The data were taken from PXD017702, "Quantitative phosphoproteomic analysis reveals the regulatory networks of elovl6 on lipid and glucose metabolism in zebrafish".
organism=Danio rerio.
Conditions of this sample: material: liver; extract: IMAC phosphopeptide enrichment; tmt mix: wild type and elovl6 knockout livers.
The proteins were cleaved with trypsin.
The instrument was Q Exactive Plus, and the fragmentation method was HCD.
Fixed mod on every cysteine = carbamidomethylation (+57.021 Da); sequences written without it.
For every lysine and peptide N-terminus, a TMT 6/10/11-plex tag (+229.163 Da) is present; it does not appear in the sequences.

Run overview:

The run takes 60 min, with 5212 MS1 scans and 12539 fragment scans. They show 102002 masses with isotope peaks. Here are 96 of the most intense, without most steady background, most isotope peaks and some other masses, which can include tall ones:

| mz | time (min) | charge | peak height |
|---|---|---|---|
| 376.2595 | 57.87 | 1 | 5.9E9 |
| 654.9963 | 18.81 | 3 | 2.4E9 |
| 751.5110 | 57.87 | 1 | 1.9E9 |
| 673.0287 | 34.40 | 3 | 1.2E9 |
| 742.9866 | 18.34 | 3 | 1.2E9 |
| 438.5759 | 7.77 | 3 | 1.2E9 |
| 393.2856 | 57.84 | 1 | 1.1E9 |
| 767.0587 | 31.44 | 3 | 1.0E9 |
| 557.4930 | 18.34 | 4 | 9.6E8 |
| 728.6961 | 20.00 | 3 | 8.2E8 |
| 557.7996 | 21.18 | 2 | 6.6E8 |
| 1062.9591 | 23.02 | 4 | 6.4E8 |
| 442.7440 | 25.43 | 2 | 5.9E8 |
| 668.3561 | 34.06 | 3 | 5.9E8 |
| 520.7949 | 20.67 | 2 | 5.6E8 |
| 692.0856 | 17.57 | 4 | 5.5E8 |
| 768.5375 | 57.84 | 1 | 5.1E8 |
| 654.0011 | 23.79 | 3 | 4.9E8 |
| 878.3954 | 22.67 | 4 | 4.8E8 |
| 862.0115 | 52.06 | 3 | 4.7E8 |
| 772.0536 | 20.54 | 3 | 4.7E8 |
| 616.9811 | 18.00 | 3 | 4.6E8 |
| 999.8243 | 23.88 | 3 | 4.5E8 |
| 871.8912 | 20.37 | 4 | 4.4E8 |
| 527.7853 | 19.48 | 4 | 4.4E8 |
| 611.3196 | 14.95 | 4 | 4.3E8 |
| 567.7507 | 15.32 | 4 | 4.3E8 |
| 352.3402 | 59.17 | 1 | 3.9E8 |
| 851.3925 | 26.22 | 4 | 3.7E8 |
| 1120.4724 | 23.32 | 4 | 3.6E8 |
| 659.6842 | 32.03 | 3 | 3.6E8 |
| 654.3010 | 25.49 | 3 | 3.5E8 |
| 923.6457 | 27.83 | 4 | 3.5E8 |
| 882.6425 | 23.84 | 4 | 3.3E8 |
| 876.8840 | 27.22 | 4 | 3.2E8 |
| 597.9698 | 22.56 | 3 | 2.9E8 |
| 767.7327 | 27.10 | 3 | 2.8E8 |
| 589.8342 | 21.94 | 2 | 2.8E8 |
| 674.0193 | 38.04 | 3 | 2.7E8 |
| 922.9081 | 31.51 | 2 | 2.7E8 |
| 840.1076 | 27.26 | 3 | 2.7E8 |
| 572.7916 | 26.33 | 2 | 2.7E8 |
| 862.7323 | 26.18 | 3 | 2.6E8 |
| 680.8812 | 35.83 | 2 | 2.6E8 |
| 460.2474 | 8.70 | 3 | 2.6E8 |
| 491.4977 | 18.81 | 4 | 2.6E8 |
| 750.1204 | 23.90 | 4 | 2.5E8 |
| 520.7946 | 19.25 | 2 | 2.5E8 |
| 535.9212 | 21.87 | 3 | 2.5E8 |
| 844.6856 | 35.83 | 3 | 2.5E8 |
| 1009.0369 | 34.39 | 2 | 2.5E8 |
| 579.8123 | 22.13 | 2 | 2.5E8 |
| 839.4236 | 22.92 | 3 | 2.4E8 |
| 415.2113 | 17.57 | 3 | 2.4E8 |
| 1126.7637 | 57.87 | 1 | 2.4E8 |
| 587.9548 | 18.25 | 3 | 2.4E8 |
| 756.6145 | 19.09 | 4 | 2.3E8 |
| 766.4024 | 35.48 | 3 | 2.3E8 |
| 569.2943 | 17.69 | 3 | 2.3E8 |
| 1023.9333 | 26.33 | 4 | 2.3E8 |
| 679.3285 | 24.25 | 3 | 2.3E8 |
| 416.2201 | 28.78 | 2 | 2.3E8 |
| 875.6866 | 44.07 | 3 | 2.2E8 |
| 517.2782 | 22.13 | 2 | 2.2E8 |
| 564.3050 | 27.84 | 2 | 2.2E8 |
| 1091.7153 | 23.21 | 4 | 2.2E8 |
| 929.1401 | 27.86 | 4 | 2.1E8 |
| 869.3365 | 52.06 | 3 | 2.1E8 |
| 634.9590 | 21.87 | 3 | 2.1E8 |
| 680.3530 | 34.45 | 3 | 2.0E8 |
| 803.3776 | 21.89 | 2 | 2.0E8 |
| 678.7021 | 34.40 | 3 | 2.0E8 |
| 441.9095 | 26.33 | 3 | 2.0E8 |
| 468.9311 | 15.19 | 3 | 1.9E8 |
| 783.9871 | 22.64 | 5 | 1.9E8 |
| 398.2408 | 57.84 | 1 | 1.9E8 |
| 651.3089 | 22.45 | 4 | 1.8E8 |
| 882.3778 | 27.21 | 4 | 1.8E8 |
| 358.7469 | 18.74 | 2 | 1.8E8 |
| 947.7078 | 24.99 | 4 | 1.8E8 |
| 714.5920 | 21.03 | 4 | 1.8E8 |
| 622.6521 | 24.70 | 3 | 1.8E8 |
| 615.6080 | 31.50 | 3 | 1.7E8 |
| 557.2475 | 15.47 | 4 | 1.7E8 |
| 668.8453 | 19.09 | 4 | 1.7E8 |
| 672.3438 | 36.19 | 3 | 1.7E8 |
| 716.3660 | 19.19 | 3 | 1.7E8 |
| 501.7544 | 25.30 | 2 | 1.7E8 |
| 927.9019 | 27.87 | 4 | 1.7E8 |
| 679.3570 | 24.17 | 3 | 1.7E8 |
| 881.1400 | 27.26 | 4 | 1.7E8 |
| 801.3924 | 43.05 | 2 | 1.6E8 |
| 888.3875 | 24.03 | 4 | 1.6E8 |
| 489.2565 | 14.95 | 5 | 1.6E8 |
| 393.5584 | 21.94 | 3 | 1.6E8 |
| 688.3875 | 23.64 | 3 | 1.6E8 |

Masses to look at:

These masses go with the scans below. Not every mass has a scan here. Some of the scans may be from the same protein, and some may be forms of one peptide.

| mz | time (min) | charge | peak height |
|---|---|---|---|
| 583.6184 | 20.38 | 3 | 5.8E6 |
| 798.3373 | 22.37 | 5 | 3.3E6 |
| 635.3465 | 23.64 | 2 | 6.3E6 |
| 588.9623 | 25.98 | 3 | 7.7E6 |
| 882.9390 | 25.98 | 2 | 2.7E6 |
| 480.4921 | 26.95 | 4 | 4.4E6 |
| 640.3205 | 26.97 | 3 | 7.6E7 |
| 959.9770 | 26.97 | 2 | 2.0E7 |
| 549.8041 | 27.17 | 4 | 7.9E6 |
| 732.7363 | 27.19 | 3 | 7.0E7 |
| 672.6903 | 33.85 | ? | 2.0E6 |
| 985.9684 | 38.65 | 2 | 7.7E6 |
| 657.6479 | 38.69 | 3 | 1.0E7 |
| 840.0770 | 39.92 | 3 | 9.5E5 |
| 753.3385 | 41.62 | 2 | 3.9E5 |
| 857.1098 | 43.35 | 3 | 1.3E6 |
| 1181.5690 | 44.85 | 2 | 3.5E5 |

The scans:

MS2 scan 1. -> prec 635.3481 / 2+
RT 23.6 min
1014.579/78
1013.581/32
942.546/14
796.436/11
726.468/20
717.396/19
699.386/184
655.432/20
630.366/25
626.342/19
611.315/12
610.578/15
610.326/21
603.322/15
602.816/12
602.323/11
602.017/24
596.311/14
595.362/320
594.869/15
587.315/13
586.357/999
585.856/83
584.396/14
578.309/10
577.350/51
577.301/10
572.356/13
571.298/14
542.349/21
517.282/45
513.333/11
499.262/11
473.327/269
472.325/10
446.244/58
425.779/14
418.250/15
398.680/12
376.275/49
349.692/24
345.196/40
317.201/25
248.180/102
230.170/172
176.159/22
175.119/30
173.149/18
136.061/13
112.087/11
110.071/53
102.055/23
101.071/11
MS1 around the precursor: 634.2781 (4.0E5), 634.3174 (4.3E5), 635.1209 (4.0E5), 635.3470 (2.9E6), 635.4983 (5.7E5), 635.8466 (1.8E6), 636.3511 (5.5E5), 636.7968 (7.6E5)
Interpretation: SEALS[Phospho]PK (confident, 99%)
Protein: Chromodomain-helicase-DNA-binding protein 7 (chd7, F1QGL1)
Identified fragments: 102.055 = E immonium; 230.170 = tag ion; 317.201 = b1; 376.275 = y1; 418.250 = a2; 446.244 = b2; 473.327 = y2; 517.282 = b3; 542.349 = y3-H3PO4; 586.357 = parent-H3PO4²⁺; 626.342 = parent-H2O²⁺; 630.366 = b4; 655.432 = y4-H3PO4; 699.386 = b5-H3PO4; 726.468 = y5-H3PO4; 796.436 = b6-H3PO4

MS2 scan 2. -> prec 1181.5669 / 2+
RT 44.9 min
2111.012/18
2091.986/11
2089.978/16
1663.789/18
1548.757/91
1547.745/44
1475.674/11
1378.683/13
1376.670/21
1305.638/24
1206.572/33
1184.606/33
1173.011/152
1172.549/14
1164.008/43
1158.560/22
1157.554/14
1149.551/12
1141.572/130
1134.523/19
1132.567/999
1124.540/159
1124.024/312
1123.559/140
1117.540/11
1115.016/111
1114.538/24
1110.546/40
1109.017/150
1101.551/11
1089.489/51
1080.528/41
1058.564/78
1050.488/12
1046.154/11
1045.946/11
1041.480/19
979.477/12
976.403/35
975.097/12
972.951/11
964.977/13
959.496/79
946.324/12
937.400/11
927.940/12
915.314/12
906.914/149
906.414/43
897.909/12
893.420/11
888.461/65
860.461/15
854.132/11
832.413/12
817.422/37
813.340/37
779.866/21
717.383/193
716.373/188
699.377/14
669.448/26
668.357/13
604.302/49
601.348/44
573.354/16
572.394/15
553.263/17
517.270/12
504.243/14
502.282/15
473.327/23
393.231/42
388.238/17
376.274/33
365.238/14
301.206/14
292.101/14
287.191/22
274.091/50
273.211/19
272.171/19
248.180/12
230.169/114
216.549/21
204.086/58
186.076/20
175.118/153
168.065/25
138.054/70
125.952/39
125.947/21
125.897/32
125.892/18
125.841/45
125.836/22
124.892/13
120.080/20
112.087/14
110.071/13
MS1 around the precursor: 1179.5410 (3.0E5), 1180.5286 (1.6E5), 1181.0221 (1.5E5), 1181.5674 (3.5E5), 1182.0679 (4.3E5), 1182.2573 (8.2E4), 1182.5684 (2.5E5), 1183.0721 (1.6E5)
Interpretation: GTGGVDTAAVGS[Phospho]TFDISNLDR (probable, 90%)
Protein: Creatine kinase U-type, mitochondrial (ckmt1, Q7ZUN7)
Identified fragments: 112.087 = R-NH3 immonium; 120.080 = F immonium; 175.118 = y1; 230.169 = tag ion; 287.191 = b1; 388.238 = b2; 502.282 = b4; 517.270 = y4; 573.354 = a5; 601.348 = b5; 604.302 = y5; 699.377 = y6-H2O; 716.373 = b6; 717.383 = y6; 817.422 = b7; 832.413 = y7; 860.461 = a8; 888.461 = b8; 959.496 = b9; 979.477 = y8; 1058.564 = b10; 1080.528 = y9; 1132.567 = parent-H3PO4²⁺; 1149.551 = y10-H3PO4; 1172.549 = parent-H2O²⁺; 1184.606 = b12-H3PO4; 1206.572 = y11-H3PO4; 1305.638 = y12-H3PO4; 1376.670 = y13-H3PO4; 1547.745 = b15-H3PO4; 1548.757 = y15-H3PO4; 1663.789 = y16-H3PO4

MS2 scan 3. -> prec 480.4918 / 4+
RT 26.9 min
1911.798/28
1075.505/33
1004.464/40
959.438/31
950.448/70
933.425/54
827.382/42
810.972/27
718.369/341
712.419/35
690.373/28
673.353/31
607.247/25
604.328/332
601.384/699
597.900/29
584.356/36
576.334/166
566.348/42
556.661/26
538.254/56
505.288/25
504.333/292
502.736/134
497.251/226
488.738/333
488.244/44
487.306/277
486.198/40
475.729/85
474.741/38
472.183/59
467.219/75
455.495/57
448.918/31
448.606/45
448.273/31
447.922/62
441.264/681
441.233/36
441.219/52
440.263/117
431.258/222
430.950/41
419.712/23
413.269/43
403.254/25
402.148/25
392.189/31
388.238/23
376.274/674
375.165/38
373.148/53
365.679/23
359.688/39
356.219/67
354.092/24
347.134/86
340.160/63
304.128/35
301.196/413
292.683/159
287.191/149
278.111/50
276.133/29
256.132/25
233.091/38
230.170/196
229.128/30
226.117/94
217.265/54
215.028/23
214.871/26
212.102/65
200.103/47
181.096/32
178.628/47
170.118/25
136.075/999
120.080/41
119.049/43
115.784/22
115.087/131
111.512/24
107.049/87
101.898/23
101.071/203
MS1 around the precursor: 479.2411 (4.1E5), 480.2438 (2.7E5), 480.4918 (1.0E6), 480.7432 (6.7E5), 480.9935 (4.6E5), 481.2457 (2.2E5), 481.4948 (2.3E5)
Interpretation: GPGYNYS[Phospho]AAQPQK (confident, 99%)
Protein: Claudin 15-like b isoform X1 (cldn15lb, A0AB32T3I7)
Identified fragments: 101.071 = Q immonium; 136.075 = Y immonium; 200.103 = int(AQ); 226.117 = int(QP); 230.170 = tag ion; 278.111 = int(YN); 287.191 = b1; 292.683 = y3-NH3²⁺; 301.196 = y3²⁺; 376.274 = y1; 413.269 = a3; 441.264 = b3; 487.306 = y2-NH3; 504.333 = y2; 576.334 = a4; 584.356 = y3-NH3; 601.384 = y3; 604.328 = b4; 690.373 = a5; 712.419 = y4-NH3; 718.369 = b5; 950.448 = b7-H3PO4

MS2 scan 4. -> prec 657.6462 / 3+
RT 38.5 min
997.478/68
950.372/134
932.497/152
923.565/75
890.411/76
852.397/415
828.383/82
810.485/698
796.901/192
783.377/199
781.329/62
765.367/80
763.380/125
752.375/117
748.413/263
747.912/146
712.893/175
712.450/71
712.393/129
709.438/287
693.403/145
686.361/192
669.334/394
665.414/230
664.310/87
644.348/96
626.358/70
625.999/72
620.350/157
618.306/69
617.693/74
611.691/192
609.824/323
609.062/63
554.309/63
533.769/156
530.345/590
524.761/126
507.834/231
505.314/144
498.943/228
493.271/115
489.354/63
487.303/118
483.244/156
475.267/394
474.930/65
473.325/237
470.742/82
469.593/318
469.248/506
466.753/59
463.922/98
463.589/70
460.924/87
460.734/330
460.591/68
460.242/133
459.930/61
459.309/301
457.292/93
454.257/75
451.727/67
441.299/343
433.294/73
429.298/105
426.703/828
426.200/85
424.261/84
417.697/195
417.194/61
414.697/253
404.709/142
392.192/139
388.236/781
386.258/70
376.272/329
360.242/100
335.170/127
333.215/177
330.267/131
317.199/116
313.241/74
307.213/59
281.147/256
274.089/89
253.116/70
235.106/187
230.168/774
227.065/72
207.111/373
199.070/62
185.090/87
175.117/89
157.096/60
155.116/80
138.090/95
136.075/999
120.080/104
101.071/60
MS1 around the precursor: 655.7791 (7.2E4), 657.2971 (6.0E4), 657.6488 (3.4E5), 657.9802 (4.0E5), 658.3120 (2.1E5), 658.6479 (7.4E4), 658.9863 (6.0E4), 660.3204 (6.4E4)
Interpretation: SAPS[Phospho]DNS[Phospho]ITKAYV (confident, 99%)
Protein: Claudin 15-like b isoform X1 (cldn15lb, A0AB32T3I7)
Identified fragments: 136.075 = Y immonium; 230.168 = tag ion; 281.147 = y2; 317.199 = b1; 360.242 = a2; 388.236 = b2; 457.292 = a3; 530.345 = int(TKA); 554.309 = b4-H3PO4; 669.334 = b5-H3PO4; 693.403 = int(TKAY); 709.438 = y4; 783.377 = b6-H3PO4; 796.901 = b11-H3PO4²⁺; 810.485 = y5; 923.565 = y6; 950.372 = b7-H3PO4

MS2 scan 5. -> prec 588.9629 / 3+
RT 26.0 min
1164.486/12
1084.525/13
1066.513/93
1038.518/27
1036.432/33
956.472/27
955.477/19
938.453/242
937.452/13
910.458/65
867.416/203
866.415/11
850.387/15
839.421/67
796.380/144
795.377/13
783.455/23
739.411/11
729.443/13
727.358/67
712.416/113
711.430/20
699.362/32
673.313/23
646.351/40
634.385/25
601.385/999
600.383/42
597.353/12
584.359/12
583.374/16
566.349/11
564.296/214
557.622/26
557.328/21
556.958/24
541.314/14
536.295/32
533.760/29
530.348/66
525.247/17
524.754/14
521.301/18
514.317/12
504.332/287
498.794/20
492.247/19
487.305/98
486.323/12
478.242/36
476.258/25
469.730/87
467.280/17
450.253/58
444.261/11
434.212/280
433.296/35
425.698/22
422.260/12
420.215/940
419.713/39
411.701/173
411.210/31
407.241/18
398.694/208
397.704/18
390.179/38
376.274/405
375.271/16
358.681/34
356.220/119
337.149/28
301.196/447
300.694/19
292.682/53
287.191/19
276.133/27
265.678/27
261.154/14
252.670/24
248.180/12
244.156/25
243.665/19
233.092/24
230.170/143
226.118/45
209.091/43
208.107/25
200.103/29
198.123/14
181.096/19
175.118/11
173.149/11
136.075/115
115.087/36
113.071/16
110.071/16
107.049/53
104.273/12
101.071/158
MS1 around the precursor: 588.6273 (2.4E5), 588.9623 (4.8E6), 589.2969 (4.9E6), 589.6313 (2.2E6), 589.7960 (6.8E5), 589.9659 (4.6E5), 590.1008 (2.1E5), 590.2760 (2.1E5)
Relative to scan 3, the neutral mass is about 154.07 Da lighter. Recurring here: that scan's b1, y1, y2, y3 and y3²⁺. Moved by the same mass: that scan's b4 to 450.253 (b2 here), b5 to 564.296 (b3 here).
Interpretation: GYNYS[Phospho]AAQPQK (confident, 99%)
Protein: Claudin 15-like b isoform X1 (cldn15lb, A0AB32T3I7)
Identified fragments: 101.071 = Q immonium; 136.075 = Y immonium; 198.123 = int(QP-CO); 200.103 = int(AQ); 226.118 = int(QP); 230.170 = tag ion; 244.156 = y2-NH3²⁺; 252.670 = y2²⁺; 287.191 = b1; 292.682 = y3-NH3²⁺; 301.196 = y3²⁺; 376.274 = y1; 422.260 = a2; 450.253 = b2; 486.323 = y2-H2O; 487.305 = y2-NH3; 504.332 = y2; 536.295 = a3; 564.296 = b3; 583.374 = y3-H2O; 584.359 = y3-NH3; 601.385 = y3; 699.362 = a4; 711.430 = y4-H2O; 712.416 = y4-NH3; 727.358 = b4; 729.443 = y4; 783.455 = y5-NH3; 796.380 = b5-H3PO4; 867.416 = b6-H3PO4; 938.453 = b7-H3PO4; 1036.432 = b7; 1038.518 = y7; 1066.513 = b8-H3PO4; 1164.486 = b8

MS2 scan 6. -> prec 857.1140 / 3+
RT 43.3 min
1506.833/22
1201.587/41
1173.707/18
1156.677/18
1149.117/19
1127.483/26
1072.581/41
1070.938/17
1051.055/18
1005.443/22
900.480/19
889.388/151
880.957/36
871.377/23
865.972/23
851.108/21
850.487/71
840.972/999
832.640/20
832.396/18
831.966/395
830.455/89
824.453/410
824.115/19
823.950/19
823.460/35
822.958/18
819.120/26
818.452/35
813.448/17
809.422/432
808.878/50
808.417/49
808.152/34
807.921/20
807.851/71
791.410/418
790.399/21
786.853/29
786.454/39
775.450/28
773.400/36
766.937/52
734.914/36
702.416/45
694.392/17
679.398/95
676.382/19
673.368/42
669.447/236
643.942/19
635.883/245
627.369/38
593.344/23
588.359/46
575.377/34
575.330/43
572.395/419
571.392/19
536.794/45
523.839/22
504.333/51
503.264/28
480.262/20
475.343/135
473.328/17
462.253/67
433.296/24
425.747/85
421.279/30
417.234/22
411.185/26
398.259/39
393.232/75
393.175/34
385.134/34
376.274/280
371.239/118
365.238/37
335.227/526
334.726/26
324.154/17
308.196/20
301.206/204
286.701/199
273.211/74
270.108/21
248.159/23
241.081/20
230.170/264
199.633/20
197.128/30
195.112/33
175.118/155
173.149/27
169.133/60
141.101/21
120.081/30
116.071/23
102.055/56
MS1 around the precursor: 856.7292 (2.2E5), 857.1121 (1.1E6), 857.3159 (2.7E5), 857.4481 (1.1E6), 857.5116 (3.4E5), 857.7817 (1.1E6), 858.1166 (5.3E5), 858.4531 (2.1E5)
Interpretation: YSLTDPPES[Phospho]PPLLPPREPVR (probable, 90%); YSLT[Phospho]DPPESPPLLPPREPVR (unlikely, 10%)
The peaks do not settle the modification site.
Protein: Son of sevenless homolog 1 isoform X1 (sos1, A0AC58GQI5)
Identified fragments for the leading candidate: 102.055 = E immonium; 175.118 = y1; 230.170 = tag ion; 308.196 = int(PPL); 324.154 = int(PPE); 365.238 = a1; 371.239 = y3; 393.232 = b1; 411.185 = int(TDPP); 417.234 = y7-NH3²⁺; 421.279 = int(PPLL); 425.747 = y7²⁺; 462.253 = b2-H2O; 480.262 = b2; 593.344 = b3; 627.369 = y11-NH3²⁺; 635.883 = y11²⁺; 676.382 = b4-H2O; 694.392 = b4; 734.914 = y13-H3PO4²⁺; 791.410 = b5-H2O; 809.422 = b5; 824.453 = parent-H3PO4³⁺; 831.966 = y15-H3PO4²⁺; 850.487 = y7; 851.108 = parent-H2O³⁺; 880.957 = y15²⁺; 1051.055 = b17-H3PO4²⁺; 1149.117 = b19-H3PO4²⁺; 1156.677 = y10-NH3; 1173.707 = y10; 1201.587 = b9-H3PO4

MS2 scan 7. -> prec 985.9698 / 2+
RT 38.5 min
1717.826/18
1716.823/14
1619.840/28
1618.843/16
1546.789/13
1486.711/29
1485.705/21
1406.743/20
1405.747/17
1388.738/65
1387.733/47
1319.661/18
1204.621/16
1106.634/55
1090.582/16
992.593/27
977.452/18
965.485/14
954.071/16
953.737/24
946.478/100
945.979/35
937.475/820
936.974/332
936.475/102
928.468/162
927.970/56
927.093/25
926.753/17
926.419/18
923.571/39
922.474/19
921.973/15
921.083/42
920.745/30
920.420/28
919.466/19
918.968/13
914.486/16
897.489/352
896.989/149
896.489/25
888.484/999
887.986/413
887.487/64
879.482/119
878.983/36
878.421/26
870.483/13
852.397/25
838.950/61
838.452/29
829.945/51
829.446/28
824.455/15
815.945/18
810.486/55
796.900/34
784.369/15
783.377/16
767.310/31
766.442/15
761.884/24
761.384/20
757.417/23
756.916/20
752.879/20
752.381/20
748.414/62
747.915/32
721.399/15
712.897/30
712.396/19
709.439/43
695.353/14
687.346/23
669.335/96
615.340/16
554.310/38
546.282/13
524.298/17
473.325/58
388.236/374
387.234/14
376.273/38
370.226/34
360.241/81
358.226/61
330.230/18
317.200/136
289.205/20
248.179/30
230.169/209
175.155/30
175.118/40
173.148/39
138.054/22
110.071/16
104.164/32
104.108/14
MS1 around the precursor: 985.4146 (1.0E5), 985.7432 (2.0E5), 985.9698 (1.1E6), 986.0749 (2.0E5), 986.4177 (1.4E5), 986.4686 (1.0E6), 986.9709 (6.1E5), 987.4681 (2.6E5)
Same neutral mass as scan 4, in a different charge state and at about the same time. Recurring here: that scan's b1, b2, y4, y5 and y6.
Interpretation: SAPS[Phospho]DNS[Phospho]ITKAYV (confident, 99%)
Protein: Claudin 15-like b isoform X1 (cldn15lb, A0AB32T3I7)
Identified fragments: 230.169 = tag ion; 289.205 = a1; 317.200 = b1; 360.241 = a2; 370.226 = b2-H2O; 388.236 = b2; 554.310 = b4-H3PO4; 669.335 = b5-H3PO4; 709.439 = y4; 761.384 = b10-H3PO4²⁺; 761.884 = b10-H3PO4²⁺ isotope; 767.310 = b5; 783.377 = b6-H3PO4; 796.900 = b11-H3PO4²⁺; 810.486 = y5; 923.571 = y6; 936.974 = parent-H3PO4²⁺; 977.452 = parent-NH3²⁺; 992.593 = y7-H3PO4; 1106.634 = y8-H3PO4; 1485.705 = y11-H3PO4; 1486.711 = y11-H3PO4 isotope

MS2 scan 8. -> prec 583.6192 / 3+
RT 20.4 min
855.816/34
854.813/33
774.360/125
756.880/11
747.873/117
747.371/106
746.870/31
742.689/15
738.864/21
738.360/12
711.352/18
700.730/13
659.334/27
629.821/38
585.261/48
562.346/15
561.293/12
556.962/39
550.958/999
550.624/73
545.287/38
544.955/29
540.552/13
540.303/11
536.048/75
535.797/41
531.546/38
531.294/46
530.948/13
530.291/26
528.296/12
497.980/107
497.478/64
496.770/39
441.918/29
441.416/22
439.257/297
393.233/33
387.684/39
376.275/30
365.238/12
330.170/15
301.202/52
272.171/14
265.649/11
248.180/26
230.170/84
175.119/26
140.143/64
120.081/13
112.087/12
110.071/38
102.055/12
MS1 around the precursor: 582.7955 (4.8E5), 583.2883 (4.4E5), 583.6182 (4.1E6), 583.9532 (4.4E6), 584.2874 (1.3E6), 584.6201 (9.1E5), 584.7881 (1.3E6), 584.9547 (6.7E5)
Interpretation: YHEDFEKS[Phospho]R (confident, 99%)
Protein: LIM and SH3 domain protein 1 (lasp1, Q6NYJ1)
Identified fragments: 102.055 = E immonium; 110.071 = H immonium; 112.087 = R-NH3 immonium; 120.081 = F immonium; 175.119 = y1; 230.170 = tag ion; 265.649 = b2²⁺; 301.202 = y3-H3PO4²⁺; 330.170 = b3²⁺; 365.238 = a1; 387.684 = b4²⁺; 393.233 = b1; 439.257 = y5-H3PO4²⁺; 496.770 = y6-H3PO4²⁺; 530.291 = b2; 550.958 = parent-H3PO4³⁺; 561.293 = y7-H3PO4²⁺; 629.821 = y8-H3PO4²⁺; 659.334 = b3; 774.360 = b4

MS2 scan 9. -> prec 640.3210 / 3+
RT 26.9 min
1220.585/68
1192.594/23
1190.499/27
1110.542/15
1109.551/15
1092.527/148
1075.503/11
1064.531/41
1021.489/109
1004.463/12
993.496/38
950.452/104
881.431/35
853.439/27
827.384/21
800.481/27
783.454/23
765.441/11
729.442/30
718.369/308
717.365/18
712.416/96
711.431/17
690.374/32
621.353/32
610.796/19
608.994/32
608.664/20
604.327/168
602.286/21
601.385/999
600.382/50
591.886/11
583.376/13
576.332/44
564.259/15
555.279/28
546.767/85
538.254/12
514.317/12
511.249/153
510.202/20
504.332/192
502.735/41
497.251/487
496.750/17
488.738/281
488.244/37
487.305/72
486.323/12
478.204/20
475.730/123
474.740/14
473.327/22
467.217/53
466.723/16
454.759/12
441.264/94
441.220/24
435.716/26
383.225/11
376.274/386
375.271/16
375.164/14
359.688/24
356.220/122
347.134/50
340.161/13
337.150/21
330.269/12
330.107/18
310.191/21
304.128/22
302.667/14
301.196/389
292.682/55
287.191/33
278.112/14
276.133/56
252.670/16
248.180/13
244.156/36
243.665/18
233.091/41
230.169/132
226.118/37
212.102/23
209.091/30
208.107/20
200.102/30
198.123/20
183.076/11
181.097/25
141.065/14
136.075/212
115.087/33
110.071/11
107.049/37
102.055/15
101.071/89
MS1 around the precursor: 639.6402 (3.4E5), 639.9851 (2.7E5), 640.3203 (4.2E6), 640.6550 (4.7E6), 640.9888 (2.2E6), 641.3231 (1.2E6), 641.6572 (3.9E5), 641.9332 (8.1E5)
Same neutral mass as scan 3, in a different charge state and at about the same time. Shared peaks include scan 3's b1, b3, b4, b5, y1, y2, y3 and y3²⁺.
Interpretation: GPGYNYS[Phospho]AAQPQK (confident, 99%)
Protein: Claudin 15-like b isoform X1 (cldn15lb, A0AB32T3I7)
Identified fragments: 101.071 = Q immonium; 136.075 = Y immonium; 198.123 = int(QP-CO); 200.102 = int(AQ); 226.118 = int(QP); 230.169 = tag ion; 244.156 = y2-NH3²⁺; 252.670 = y2²⁺; 278.112 = int(YN); 287.191 = b1; 292.682 = y3-NH3²⁺; 301.196 = y3²⁺; 376.274 = y1; 441.264 = b3; 486.323 = y2-H2O; 487.305 = y2-NH3; 504.332 = y2; 511.249 = y7-NH3²⁺; 576.332 = a4; 583.376 = y3-H2O; 601.385 = y3; 604.327 = b4; 690.374 = a5; 711.431 = y4-H2O; 712.416 = y4-NH3; 718.369 = b5; 729.442 = y4; 783.454 = y5-NH3; 800.481 = y5; 853.439 = a6; 881.431 = b6; 950.452 = b7-H3PO4; 1021.489 = b8-H3PO4; 1092.527 = b9-H3PO4; 1190.499 = b9; 1220.585 = b10-H3PO4

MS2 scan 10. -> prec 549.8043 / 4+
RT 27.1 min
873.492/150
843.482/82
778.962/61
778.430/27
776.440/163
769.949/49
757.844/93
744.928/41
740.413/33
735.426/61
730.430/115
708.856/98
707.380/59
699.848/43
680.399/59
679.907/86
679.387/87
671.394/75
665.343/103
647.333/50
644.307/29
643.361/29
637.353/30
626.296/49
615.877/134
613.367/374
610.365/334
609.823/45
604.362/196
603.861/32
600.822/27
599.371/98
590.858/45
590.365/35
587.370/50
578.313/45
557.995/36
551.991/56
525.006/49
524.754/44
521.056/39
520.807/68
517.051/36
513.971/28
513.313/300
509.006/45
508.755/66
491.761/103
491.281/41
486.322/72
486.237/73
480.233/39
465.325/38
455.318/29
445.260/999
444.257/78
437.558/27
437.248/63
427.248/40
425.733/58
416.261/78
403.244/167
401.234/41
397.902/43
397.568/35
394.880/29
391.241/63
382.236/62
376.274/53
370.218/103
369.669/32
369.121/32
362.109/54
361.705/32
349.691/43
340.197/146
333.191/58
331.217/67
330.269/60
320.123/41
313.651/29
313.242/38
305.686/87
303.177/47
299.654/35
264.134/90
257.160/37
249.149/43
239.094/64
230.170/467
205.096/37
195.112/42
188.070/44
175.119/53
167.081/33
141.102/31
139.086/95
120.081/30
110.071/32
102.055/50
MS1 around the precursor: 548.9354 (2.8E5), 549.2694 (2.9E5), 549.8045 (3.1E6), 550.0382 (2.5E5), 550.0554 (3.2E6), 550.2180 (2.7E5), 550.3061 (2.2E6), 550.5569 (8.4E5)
Interpretation: TNPPTQKPPS[Phospho]PPLAGR (confident, 99%)
Protein: Abl interactor 1a isoform X1 (abi1a, A0A8M3AND6)
Identified fragments: 175.119 = y1; 195.112 = int(PP); 230.170 = tag ion; 257.160 = y5²⁺; 303.177 = y3; 305.686 = y6²⁺; 331.217 = b1; 340.197 = y7-H3PO4²⁺; 362.109 = int(PPS[Phospho]); 416.261 = y4; 427.248 = b2-H2O; 437.248 = y9-H3PO4²⁺; 445.260 = b2; 455.318 = int(KP); 486.237 = y9²⁺; 486.322 = int(QK); 513.313 = y5; 587.370 = int(TQK); 604.362 = b7-H2O²⁺; 610.365 = y6; 613.367 = b7²⁺; 615.877 = y10-H3PO4²⁺; 679.387 = y7-H3PO4; 679.907 = y11-H3PO4²⁺; 730.430 = y12-H3PO4²⁺; 740.413 = b5; 744.928 = b10-H3PO4²⁺; 776.440 = y8-H3PO4; 778.962 = y13-H3PO4²⁺; 873.492 = y9-H3PO4

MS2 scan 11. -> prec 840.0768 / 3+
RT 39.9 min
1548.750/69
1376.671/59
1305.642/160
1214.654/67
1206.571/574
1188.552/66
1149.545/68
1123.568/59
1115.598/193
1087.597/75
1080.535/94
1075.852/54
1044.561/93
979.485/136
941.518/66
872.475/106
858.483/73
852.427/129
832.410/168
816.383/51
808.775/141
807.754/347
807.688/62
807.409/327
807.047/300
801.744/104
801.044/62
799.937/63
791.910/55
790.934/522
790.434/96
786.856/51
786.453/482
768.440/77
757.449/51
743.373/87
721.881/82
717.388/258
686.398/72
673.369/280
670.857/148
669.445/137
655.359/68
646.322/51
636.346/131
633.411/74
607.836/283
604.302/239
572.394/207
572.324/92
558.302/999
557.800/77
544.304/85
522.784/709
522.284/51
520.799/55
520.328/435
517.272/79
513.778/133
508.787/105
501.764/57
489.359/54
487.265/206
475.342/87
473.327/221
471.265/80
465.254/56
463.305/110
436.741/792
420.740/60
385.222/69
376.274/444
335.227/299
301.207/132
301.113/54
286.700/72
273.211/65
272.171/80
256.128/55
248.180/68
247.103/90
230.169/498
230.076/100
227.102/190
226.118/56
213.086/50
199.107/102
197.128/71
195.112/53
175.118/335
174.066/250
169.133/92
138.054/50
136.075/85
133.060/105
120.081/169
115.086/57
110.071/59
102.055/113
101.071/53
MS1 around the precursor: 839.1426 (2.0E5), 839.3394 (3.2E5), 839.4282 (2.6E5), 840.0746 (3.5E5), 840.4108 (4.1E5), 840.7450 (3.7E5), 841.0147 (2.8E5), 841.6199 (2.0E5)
Compared with scan 2, the neutral mass is about 156.09 Da heavier. Recurring here: scan 2's y1, y4, y5, y6, y7, y8 and y9. Shifted by that mass: scan 2's b5 to 757.449 (b6 here), b6 to 872.475 (b7 here), b8 to 1044.561 (b9 here), b9 to 1115.598 (b10 here).
Interpretation: RGTGGVDTAAVGS[Phospho]TFDISNLDR (confident, 98%)
Protein: Creatine kinase U-type, mitochondrial (ckmt1, Q7ZUN7)
Identified fragments: 120.081 = F immonium; 175.118 = y1; 230.169 = tag ion; 385.222 = y3-H2O; 436.741 = b7²⁺; 487.265 = b8²⁺; 513.778 = b9-H2O²⁺; 517.272 = y4; 522.784 = b9²⁺; 558.302 = b10²⁺; 604.302 = y5; 607.836 = b11²⁺; 636.346 = b12²⁺; 670.857 = b13-H3PO4²⁺; 717.388 = y6; 757.449 = b6; 807.409 = parent-H3PO4³⁺; 832.410 = y7; 852.427 = b16-H3PO4²⁺; 872.475 = b7; 979.485 = y8; 1044.561 = b9; 1080.535 = y9; 1087.597 = a10; 1115.598 = b10; 1123.568 = b21-H3PO4²⁺; 1149.545 = y10-H3PO4; 1206.571 = y11-H3PO4; 1305.642 = y12-H3PO4; 1376.671 = y13-H3PO4; 1548.750 = y15-H3PO4

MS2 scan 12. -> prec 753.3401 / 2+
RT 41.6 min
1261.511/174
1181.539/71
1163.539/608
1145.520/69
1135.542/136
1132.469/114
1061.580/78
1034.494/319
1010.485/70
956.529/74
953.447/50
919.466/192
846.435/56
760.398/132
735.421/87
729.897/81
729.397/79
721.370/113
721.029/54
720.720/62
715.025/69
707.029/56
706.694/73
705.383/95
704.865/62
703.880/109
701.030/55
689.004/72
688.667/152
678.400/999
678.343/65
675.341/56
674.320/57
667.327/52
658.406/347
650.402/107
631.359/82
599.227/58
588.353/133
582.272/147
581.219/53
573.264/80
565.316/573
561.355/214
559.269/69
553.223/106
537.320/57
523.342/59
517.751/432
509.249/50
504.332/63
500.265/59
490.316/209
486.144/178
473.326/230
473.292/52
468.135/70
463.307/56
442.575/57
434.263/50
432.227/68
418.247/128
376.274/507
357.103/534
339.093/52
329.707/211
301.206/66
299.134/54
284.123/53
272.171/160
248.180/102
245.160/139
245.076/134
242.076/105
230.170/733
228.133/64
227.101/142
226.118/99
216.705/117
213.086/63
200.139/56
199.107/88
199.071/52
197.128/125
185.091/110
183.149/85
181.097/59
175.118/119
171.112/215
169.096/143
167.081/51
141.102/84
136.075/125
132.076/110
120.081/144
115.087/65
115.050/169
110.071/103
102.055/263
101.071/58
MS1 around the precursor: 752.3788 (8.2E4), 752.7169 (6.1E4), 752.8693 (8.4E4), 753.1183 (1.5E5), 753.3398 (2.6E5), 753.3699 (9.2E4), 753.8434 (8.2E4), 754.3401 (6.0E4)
Interpretation: none found

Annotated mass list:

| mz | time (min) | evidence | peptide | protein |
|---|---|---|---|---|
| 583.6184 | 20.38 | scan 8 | YHEDFEKS[Phospho]R | lasp1 |
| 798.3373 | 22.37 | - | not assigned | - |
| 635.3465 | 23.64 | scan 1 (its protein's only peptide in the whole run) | SEALS[Phospho]PK | chd7 (rests on one peptide) |
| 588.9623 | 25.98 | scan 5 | GYNYS[Phospho]AAQPQK | cldn15lb |
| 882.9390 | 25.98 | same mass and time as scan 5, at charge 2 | GYNYS[Phospho]AAQPQK | cldn15lb |
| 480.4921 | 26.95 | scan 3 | GPGYNYS[Phospho]AAQPQK | cldn15lb |
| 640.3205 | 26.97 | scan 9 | GPGYNYS[Phospho]AAQPQK | cldn15lb |
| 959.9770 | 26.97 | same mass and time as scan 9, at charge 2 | GPGYNYS[Phospho]AAQPQK | cldn15lb |
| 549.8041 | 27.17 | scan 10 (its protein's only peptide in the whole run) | TNPPTQKPPS[Phospho]PPLAGR | abi1a (rests on one peptide) |
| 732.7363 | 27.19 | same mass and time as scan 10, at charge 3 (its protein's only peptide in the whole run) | TNPPTQKPPS[Phospho]PPLAGR | abi1a (rests on one peptide) |
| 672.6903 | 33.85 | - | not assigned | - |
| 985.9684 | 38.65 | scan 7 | SAPS[Phospho]DNS[Phospho]ITKAYV | cldn15lb |
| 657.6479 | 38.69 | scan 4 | SAPS[Phospho]DNS[Phospho]ITKAYV | cldn15lb |
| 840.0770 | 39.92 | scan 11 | RGTGGVDTAAVGS[Phospho]TFDISNLDR | ckmt1 |
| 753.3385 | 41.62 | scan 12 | not assigned | - |
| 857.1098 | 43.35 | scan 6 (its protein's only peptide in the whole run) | YSLTDPPES[Phospho]PPLLPPREPVR (site uncertain) | sos1 (rests on one peptide) |
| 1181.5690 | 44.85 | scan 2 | GTGGVDTAAVGS[Phospho]TFDISNLDR | ckmt1 |

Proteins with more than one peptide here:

- Scans 2 and 11: 2 peptides of Creatine kinase U-type, mitochondrial (ckmt1, Q7ZUN7). These scans cover residues 354-375 of its 417 residues.
- Scans 3, 4, 5, 7 and 9: 3 peptides of Claudin 15-like b isoform X1 (cldn15lb, A0AB32T3I7). These scans cover residues 194-206 and 210-222 of its 222 residues.